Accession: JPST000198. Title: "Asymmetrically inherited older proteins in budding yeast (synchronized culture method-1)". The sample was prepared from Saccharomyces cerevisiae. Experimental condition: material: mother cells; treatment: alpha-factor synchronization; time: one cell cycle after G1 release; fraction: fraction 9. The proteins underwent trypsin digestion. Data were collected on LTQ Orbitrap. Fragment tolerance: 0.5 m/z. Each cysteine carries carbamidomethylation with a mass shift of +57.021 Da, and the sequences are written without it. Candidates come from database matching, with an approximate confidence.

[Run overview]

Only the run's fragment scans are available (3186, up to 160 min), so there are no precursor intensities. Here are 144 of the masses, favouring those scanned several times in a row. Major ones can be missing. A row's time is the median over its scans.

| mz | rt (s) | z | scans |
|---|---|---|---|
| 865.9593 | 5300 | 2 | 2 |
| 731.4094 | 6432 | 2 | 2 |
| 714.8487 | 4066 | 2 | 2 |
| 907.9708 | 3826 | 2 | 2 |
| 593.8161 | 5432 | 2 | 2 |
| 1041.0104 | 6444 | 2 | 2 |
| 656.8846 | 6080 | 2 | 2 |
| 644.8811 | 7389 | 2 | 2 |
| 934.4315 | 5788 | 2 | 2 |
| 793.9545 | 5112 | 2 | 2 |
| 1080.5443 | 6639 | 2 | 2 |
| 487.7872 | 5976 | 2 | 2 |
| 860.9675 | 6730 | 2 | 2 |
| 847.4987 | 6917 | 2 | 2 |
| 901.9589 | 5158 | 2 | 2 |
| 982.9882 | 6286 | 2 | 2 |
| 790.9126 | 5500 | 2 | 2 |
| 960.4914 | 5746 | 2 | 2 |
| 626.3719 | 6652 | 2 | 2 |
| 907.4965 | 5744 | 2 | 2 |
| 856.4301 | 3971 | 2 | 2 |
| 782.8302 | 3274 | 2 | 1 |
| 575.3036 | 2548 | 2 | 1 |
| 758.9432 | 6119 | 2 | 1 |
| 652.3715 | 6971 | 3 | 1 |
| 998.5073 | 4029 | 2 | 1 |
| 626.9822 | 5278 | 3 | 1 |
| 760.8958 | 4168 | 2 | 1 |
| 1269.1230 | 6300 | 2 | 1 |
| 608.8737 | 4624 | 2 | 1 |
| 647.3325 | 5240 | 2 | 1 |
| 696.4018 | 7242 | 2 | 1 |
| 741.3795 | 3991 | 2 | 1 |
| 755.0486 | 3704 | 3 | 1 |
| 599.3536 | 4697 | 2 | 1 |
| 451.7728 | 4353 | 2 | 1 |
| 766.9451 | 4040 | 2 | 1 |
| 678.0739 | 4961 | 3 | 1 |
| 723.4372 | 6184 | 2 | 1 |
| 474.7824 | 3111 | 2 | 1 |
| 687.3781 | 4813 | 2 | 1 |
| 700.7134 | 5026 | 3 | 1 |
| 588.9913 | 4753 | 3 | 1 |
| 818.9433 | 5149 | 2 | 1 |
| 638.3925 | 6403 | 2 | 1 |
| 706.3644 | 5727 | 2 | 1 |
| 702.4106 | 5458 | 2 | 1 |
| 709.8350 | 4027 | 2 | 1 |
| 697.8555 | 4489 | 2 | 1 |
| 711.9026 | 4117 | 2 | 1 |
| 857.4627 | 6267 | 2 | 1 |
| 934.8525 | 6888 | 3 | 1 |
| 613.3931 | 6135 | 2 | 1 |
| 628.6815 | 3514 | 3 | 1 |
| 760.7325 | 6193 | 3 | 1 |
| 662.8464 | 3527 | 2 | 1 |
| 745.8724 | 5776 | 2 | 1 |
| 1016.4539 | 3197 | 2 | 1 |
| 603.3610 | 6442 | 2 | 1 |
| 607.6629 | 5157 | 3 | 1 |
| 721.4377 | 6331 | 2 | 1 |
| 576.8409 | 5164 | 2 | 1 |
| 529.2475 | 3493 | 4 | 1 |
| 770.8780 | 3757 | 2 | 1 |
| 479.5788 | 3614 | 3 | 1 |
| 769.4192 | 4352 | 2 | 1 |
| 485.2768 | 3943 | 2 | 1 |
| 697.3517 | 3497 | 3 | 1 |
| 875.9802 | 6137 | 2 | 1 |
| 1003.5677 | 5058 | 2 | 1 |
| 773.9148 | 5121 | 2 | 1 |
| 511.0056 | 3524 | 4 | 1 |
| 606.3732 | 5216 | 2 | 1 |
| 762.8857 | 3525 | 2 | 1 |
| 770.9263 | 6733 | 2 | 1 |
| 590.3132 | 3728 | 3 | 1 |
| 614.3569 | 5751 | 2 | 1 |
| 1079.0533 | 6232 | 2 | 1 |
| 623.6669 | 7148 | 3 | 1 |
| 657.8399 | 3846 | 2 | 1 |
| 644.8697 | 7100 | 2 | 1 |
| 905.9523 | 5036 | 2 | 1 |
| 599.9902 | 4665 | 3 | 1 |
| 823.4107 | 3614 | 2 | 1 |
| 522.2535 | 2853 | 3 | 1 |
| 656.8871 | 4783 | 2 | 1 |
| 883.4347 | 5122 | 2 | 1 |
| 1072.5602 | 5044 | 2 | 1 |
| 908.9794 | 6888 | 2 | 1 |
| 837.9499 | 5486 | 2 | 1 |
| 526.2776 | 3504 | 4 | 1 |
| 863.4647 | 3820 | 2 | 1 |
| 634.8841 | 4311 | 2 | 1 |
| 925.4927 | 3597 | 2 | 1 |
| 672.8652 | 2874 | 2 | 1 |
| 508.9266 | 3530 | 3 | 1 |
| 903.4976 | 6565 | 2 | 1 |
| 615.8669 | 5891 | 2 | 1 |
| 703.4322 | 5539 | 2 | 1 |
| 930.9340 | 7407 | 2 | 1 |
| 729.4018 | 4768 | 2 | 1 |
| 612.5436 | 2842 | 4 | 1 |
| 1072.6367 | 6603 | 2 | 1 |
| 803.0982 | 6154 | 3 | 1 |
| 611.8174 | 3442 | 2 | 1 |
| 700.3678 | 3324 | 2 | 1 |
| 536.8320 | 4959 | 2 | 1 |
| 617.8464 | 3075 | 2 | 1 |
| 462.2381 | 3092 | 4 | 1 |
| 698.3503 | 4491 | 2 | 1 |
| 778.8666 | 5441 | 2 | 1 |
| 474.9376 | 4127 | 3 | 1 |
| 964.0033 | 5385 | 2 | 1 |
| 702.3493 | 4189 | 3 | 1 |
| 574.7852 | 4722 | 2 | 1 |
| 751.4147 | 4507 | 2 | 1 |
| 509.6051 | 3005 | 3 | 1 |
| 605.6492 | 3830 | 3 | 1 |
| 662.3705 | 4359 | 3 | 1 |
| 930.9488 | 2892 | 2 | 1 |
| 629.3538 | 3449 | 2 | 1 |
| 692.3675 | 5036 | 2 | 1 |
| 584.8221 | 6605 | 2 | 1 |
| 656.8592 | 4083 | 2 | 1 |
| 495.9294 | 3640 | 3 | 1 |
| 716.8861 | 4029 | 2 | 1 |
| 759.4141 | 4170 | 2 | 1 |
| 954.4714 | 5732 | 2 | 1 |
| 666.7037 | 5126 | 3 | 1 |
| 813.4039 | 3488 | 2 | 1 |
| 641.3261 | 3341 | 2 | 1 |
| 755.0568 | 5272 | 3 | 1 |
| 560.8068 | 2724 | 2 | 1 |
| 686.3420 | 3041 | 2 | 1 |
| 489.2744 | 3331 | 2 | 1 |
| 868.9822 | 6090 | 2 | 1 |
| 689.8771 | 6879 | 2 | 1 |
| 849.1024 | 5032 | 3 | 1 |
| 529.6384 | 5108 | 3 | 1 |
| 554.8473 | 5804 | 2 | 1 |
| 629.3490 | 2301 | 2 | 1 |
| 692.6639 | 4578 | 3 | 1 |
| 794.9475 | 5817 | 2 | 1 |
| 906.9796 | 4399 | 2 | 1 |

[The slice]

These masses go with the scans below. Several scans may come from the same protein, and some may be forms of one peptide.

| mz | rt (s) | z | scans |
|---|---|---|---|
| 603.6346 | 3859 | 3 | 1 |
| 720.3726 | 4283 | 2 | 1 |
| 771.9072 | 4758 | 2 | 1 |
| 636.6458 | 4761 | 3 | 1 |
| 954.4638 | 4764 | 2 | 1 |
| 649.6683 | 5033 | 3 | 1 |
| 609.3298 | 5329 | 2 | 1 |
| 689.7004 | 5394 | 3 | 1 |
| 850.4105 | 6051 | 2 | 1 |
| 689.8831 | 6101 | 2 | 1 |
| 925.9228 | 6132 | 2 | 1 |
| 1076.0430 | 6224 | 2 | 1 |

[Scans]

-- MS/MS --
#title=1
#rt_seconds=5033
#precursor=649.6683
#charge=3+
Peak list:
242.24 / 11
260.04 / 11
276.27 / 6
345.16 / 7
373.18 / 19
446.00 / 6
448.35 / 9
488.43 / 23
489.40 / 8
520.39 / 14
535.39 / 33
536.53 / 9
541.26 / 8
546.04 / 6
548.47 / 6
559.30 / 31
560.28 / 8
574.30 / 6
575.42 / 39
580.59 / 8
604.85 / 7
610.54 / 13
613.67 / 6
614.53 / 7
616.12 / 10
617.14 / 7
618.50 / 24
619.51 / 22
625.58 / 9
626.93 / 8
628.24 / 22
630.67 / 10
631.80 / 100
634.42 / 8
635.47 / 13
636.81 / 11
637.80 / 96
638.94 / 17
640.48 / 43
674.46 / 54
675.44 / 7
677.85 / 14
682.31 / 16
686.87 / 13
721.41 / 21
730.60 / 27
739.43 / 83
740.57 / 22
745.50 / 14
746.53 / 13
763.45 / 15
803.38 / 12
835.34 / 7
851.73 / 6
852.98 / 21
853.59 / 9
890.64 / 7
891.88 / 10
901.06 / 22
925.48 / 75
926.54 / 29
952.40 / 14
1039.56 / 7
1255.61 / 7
Hits:
1. EIGFSHVSLSSEVSPMIK [99%]
Fragment assignments: y2-H2O (242.24), y2 (260.04), y8++ (446.00), y4 (488.43), b10-H2O++ (520.39), y10++ (546.04), y5 (575.42), y11-H2O++ (580.59), b12++ (637.80), y6 (674.46), y6 isotope (675.44), b13++ (686.87), b14-H2O++ (721.41), b14++ (730.60), y7 (803.38), y16++ (852.98), y8 (890.64), b10-H2O (1039.56), b12-H2O (1255.61)

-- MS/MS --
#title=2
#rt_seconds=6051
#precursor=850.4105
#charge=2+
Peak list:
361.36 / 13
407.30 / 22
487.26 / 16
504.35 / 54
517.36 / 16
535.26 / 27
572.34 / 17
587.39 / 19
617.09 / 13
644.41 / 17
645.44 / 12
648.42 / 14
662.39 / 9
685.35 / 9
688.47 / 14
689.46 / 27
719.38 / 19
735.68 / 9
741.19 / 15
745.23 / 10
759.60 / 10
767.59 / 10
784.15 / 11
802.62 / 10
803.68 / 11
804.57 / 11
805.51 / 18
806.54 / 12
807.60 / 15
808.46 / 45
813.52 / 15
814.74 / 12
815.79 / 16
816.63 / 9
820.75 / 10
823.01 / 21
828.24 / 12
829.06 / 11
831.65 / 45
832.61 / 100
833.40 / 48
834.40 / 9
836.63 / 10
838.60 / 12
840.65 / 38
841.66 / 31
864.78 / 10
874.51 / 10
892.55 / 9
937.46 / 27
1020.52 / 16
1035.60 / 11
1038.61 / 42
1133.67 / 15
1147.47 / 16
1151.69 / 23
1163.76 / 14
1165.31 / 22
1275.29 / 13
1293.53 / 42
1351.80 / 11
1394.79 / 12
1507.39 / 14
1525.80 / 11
Hits:
1. NSFSLLTECLQTMR [99%]
Fragment assignments: y3 (407.30), y4-H2O (517.36), y4 (535.26), b6-H2O (644.41), y5 (648.42), b6 (662.39), y6 (808.46), b8-H2O (874.51), b8 (892.55), y7 (937.46), y8-H2O (1020.52), b9-NH3 (1035.60), y8 (1038.61), y9-H2O (1133.67), b10-H2O (1147.47), y9 (1151.69), b11 (1293.53), y11 (1351.80), b12 (1394.79), b13 (1525.80)

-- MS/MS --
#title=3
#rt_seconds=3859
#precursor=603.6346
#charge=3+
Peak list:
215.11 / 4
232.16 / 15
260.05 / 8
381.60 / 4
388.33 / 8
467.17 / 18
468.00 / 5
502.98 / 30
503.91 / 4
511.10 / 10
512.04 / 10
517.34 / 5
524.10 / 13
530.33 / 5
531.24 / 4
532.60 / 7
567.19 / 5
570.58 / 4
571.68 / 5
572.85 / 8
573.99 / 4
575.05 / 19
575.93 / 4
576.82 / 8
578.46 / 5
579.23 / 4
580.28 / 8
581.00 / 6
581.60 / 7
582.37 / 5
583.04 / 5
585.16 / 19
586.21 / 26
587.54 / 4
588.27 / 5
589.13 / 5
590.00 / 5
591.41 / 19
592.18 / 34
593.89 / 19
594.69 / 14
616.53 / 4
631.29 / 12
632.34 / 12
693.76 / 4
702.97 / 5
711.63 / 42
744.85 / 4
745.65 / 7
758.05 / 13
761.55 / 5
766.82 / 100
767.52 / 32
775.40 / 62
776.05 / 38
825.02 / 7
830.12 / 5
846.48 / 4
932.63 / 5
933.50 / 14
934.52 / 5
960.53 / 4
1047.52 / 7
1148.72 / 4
Hits:
1. CVQCITSNTLEDLKK [99%]
Fragment assignments: a2 (232.16), b2 (260.05), y3 (388.33), y9++ or b9-H2O++ (524.10), y10++ (575.05), b10-H2O++ (580.28), y11++ (631.29), y12++ or b12++ (711.63), y6 (745.65), b13++ (767.52), y13++ (775.40), y14++ (825.02), y7 (846.48), y8 (960.53), y10 (1148.72)

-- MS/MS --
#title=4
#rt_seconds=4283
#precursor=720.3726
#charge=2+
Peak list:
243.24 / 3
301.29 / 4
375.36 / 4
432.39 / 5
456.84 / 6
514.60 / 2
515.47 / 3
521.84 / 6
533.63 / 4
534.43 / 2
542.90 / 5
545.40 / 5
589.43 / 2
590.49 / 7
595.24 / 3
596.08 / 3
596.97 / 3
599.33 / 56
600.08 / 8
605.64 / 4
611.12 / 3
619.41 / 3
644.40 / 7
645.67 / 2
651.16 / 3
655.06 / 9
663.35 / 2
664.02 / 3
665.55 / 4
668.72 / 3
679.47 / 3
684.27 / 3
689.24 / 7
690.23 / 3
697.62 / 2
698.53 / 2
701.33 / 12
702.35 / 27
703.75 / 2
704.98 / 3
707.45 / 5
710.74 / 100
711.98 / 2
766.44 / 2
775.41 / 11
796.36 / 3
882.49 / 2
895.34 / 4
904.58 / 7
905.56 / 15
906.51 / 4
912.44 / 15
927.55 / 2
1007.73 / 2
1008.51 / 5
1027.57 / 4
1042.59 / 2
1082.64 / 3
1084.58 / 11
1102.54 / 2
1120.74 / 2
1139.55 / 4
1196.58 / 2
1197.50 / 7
Hits:
1. IELGDHMVIMGPK [99%]
Fragment assignments: b2 (243.24), y3 (301.29), y4 (432.39), y5 (545.40), y11++ (599.33), y6 (644.40), y12-H2O++ (655.06), y7 (775.41), b7 (796.36), y8 (912.44), b9 (1008.51), y9 (1027.57), y10 (1084.58), b10 (1139.55), b11 (1196.58), y11 (1197.50)

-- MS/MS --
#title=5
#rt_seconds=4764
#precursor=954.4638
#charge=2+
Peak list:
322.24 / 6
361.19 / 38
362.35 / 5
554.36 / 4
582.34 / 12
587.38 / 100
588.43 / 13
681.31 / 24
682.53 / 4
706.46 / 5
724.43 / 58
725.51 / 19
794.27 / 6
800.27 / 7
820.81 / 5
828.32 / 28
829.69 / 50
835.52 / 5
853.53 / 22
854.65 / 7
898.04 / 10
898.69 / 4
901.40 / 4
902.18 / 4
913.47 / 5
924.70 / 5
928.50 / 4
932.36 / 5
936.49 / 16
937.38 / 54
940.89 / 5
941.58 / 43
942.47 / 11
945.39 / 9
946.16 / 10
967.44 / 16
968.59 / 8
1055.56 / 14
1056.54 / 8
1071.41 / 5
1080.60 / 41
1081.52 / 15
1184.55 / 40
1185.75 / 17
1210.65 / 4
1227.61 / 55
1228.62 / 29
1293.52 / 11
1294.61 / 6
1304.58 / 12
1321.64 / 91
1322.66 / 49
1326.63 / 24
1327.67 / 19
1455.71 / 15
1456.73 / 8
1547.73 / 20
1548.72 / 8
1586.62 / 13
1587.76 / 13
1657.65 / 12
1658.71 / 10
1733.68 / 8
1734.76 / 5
Hits:
1. LHAMEVFLNEHPEWR [99%]
Fragment assignments: b3 (322.24), y2 (361.19), y2 isotope (362.35), a5 (554.36), b5 (582.34), y4 (587.38), y4 isotope (588.43), b6 (681.31), y5-H2O (706.46), y5 (724.43), y5 isotope (725.51), b7 (828.32), y13++ (829.69), y6-H2O (835.52), y6 (853.53), y6 isotope (854.65), y14++ (898.04), a8 (913.47), b8 (941.58), b8 isotope (942.47), precursor-H2O++ (945.39), y7 (967.44), y7 isotope (968.59), b9 (1055.56), b9 isotope (1056.54), y8 (1080.60), y8 isotope (1081.52), b10 (1184.55), b10 isotope (1185.75), y9-NH3 (1210.65), y9 (1227.61), y9 isotope (1228.62), b11-NH3 (1304.58), b11 (1321.64), b11 isotope (1322.66), y10 (1326.63), y10 isotope (1327.67), y11 (1455.71), y11 isotope (1456.73), b13 (1547.73), b13 isotope (1548.72), y12 (1586.62), y12 isotope (1587.76), y13 (1657.65), y13 isotope (1658.71), b14 (1733.68), b14 isotope (1734.76)

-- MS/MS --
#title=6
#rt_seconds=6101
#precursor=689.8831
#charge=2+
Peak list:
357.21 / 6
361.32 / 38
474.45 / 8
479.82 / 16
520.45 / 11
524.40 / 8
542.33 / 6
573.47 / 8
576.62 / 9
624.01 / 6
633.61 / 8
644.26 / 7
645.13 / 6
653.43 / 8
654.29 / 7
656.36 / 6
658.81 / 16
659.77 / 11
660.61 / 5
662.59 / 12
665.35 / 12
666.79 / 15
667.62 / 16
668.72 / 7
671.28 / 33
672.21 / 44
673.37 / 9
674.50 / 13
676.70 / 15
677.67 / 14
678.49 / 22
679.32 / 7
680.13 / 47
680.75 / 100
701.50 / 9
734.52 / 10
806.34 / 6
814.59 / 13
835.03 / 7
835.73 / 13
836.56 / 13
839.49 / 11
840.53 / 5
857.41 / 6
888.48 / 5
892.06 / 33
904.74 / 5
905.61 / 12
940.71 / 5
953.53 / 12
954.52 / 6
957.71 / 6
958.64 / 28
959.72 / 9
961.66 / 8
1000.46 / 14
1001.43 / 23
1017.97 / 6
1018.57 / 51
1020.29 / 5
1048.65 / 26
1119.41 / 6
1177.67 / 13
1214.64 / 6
Hits:
1. NSESFLQVLTLK [99%]
Fragment assignments: y3 (361.32), y4 (474.45), y5 (573.47), b6 (678.49), b6 isotope (679.32), precursor-H2O++ (680.75), y6 (701.50), b7 (806.34), y7 (814.59), b8-NH3 (888.48), b8 (905.61), y8 (961.66), b9-H2O (1000.46), b9 (1018.57), y9 (1048.65), y10 (1177.67), b11-H2O (1214.64)

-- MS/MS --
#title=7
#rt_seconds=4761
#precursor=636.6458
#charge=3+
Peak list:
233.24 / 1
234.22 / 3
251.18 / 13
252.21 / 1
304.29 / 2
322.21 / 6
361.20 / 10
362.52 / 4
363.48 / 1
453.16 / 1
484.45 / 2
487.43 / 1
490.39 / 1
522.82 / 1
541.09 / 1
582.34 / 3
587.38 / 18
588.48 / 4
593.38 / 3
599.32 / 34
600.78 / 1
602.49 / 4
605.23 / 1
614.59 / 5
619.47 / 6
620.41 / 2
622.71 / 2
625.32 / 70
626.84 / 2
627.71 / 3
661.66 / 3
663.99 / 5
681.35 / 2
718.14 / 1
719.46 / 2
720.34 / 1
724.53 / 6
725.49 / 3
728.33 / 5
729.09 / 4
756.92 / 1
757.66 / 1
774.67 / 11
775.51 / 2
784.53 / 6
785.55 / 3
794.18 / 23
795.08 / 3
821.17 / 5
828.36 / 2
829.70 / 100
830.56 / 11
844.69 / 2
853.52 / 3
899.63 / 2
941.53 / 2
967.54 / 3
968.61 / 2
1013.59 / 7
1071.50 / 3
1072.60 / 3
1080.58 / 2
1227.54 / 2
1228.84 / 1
The same neutral mass as scan 5, in a different charge state and at about the same time. Shared peaks include scan 5's b8, y2, y4, y5, y6, y7, y8 and y13++.
Hits:
1. LHAMEVFLNEHPEWR [99%]
Fragment assignments: b2 (251.18), b3 (322.21), y2 (361.20), y7++ (484.45), b5 (582.34), y4 (587.38), y4 isotope (588.48), y14+++ (599.32), y9++ (614.59), y10++ (663.99), b6 (681.35), y5 (724.53), y5 isotope (725.49), y11++ (728.33), b13++ (774.67), y12++ (794.18), y13++ (829.70), y6 (853.52), b8 (941.53), y7 (967.54), y7 isotope (968.61), y8 (1080.58)

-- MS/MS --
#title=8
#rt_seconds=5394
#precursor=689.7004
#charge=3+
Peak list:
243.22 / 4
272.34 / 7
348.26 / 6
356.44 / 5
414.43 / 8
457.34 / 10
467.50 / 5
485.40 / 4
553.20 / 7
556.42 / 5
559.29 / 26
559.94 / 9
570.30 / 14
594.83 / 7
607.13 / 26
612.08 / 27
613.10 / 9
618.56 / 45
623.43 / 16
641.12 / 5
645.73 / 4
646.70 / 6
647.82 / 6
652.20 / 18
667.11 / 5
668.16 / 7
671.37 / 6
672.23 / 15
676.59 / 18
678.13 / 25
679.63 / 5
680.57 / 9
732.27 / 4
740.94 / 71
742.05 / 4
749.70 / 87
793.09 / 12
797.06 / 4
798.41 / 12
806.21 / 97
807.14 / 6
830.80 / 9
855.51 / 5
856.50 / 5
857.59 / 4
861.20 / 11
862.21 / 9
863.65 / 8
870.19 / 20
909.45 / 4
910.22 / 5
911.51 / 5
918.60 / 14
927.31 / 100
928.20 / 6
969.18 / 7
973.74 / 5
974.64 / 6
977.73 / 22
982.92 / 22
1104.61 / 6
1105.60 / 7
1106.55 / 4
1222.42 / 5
Hits:
1. ITNQLQFPDVLLEAHSNK [99%]
Fragment assignments: y3 (348.26), b4 (457.34), y4 (485.40), y5 (556.42), b5 (570.30), y11++ (612.08), y16+++ (618.56), y17+++ (652.20), y12-H2O++ (676.59), y13++ (749.70), y7 (798.41), y14++ (806.21), y15++ (870.19), y8 (911.51), y16++ (927.31), y17++ (977.73)

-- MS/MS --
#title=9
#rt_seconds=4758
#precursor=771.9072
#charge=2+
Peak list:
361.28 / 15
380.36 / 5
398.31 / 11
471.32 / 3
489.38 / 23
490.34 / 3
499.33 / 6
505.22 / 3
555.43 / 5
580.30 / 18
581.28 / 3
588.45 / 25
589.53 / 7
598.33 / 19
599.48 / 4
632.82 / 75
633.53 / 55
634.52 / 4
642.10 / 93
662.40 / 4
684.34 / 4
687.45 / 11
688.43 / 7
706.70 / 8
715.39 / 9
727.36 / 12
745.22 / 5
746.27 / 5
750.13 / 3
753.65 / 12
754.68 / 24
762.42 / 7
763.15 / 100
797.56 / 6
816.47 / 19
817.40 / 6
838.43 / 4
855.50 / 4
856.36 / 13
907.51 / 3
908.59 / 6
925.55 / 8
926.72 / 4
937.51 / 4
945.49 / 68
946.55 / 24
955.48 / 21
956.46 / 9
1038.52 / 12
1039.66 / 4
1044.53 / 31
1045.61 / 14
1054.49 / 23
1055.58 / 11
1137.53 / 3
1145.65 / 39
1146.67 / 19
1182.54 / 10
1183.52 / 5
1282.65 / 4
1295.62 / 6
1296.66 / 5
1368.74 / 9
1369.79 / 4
Hits:
1. IFHTVEEVVQWR [99%]
Fragment assignments: y2 (361.28), b3-H2O (380.36), b3 (398.31), y3 (489.38), y3 isotope (490.34), b4 (499.33), b5-H2O (580.30), y4 (588.45), y4 isotope (589.53), b5 (598.33), b5 isotope (599.48), y10-H2O++ (632.82), y10++ (642.10), y5 (687.45), y11++ (715.39), b6 (727.36), precursor-H2O++ (763.15), y6 (816.47), y6 isotope (817.40), b7-H2O (838.43), b7 (856.36), b8-H2O (937.51), y7 (945.49), y7 isotope (946.55), b8 (955.48), b8 isotope (956.46), y8 (1044.53), y8 isotope (1045.61), b9 (1054.49), b9 isotope (1055.58), y9 (1145.65), y9 isotope (1146.67), b10 (1182.54), b10 isotope (1183.52), y10 (1282.65), b11 (1368.74), b11 isotope (1369.79)

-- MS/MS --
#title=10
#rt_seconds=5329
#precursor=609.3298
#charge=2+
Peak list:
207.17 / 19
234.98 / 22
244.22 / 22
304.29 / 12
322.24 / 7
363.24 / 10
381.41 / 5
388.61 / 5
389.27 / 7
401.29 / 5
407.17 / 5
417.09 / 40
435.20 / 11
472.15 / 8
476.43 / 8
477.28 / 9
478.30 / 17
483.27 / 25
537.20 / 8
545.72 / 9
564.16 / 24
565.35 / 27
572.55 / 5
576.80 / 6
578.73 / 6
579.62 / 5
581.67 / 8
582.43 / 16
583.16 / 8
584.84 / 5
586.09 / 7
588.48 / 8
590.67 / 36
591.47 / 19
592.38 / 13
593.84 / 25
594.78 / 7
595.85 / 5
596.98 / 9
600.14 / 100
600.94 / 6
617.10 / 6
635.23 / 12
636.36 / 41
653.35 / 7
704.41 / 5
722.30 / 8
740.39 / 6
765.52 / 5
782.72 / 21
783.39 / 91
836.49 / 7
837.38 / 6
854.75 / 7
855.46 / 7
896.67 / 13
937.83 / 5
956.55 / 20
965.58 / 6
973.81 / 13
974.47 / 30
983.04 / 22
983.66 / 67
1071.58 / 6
Hits:
1. SFSIFASDLPK(+6) [99%]
Fragment assignments: a2 (207.17), b2 (234.98), b3-H2O (304.29), b3 (322.24), y3 (363.24), a4 (407.17), b4-H2O (417.09), b4 (435.20), y4 (478.30), b5-H2O (564.16), y5 (565.35), b5 (582.43), precursor-H2O++ (600.14), b6-H2O (635.23), y6 (636.36), b6 (653.35), b7-H2O (722.30), b7 (740.39), y7-H2O (765.52), y7 (783.39), b8 (855.46), y8 (896.67), y9-H2O (965.58), y9 (983.66)

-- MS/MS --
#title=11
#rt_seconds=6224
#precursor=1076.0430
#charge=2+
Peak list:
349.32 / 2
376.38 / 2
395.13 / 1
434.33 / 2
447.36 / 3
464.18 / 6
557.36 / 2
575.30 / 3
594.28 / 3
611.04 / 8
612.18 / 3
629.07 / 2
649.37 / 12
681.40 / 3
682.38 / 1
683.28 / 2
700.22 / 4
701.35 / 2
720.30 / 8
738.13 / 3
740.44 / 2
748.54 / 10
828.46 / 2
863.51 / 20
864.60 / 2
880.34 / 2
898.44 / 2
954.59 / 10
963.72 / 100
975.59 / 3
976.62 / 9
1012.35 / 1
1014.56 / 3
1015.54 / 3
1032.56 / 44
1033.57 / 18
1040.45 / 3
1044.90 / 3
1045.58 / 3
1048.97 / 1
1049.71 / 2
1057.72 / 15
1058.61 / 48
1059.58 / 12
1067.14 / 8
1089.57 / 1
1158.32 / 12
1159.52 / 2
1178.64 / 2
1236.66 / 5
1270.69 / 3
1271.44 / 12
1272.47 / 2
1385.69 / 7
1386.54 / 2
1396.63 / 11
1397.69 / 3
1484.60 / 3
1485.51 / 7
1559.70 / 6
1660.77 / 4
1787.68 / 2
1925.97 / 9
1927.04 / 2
Hits:
1. QPPPATYCFLIDVSQSSIK [99%]
Fragment assignments: y4 (434.33), b6-NH3 (575.30), y6 (649.37), y7 (748.54), y8 (863.51), y8 isotope (864.60), b8-NH3 (898.44), y17-H2O++ (954.59), y17++ (963.72), y9 (976.62), b9-NH3 (1045.58), precursor-H2O++ (1067.14), y11 (1236.66), b11-H2O (1270.69), b11-NH3 (1271.44), b11-NH3 isotope (1272.47), b12-H2O (1385.69), y12 (1396.63), y12 isotope (1397.69), b13-H2O (1484.60), y13 (1559.70), y14 (1660.77), b16-NH3 (1787.68), y17 (1925.97), y17 isotope (1927.04)

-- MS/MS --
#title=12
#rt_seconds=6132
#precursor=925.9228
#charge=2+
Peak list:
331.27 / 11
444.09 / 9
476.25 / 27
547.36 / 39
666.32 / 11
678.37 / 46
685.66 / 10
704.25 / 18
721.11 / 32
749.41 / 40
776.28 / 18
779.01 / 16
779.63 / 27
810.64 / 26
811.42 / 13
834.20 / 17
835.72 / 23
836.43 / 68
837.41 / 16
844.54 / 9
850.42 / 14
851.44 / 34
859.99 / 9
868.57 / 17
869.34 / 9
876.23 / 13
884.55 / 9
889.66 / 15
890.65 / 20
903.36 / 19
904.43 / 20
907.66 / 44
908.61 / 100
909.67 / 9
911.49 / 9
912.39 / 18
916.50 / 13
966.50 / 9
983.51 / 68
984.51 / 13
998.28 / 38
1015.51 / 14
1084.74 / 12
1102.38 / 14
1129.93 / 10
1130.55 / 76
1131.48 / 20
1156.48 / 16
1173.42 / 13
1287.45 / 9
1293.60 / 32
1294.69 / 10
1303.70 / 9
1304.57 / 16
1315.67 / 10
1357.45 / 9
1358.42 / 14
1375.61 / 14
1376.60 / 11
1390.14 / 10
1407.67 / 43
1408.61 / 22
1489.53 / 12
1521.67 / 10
Hits:
1. NSEINYFFSAMANNTK [99%]
Fragment assignments: b3 (331.27), b4 (444.09), y4 (476.25), y5 (547.36), y6 (678.37), y7 (749.41), y8 (836.43), y8 isotope (837.41), b7-H2O (850.42), b7-NH3 (851.44), y9-NH3 (966.50), y9 (983.51), y9 isotope (984.51), b8 (1015.51), b9 (1102.38), y10 (1130.55), y10 isotope (1131.48), b10-NH3 (1156.48), b10 (1173.42), y11 (1293.60), y11 isotope (1294.69), b11 (1304.57), b12 (1375.61), b12 isotope (1376.60), y12 (1407.67), y12 isotope (1408.61), b13 (1489.53)

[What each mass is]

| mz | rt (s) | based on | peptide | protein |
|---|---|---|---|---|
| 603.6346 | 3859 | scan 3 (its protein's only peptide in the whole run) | CVQCITSNTLEDLKK | TRL1 (rests on one peptide) |
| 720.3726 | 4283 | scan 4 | IELGDHMVIMGPK | OSH7 |
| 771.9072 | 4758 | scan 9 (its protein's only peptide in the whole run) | IFHTVEEVVQWR | PAN6 (rests on one peptide) |
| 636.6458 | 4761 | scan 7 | LHAMEVFLNEHPEWR | TPS1 |
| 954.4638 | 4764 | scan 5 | LHAMEVFLNEHPEWR | TPS1 |
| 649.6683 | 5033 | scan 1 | EIGFSHVSLSSEVSPMIK | OXP1 |
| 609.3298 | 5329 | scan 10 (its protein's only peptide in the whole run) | SFSIFASDLPK(+6) | BRO1 (rests on one peptide) |
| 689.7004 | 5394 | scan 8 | ITNQLQFPDVLLEAHSNK | OSH7 |
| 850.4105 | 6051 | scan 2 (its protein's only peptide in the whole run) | NSFSLLTECLQTMR | SEC3 (rests on one peptide) |
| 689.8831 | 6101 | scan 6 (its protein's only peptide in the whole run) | NSESFLQVLTLK | PKH3 (rests on one peptide) |
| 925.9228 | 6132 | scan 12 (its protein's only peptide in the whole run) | NSEINYFFSAMANNTK | PHO2 (rests on one peptide) |
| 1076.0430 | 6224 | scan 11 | QPPPATYCFLIDVSQSSIK | SEC24 |

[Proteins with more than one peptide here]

- Scans 4 and 8: 2 peptides of Oxysterol-binding protein homolog 7 (OSH7, P38755). These scans cover residues 83-100 and 234-246 of its 437 residues.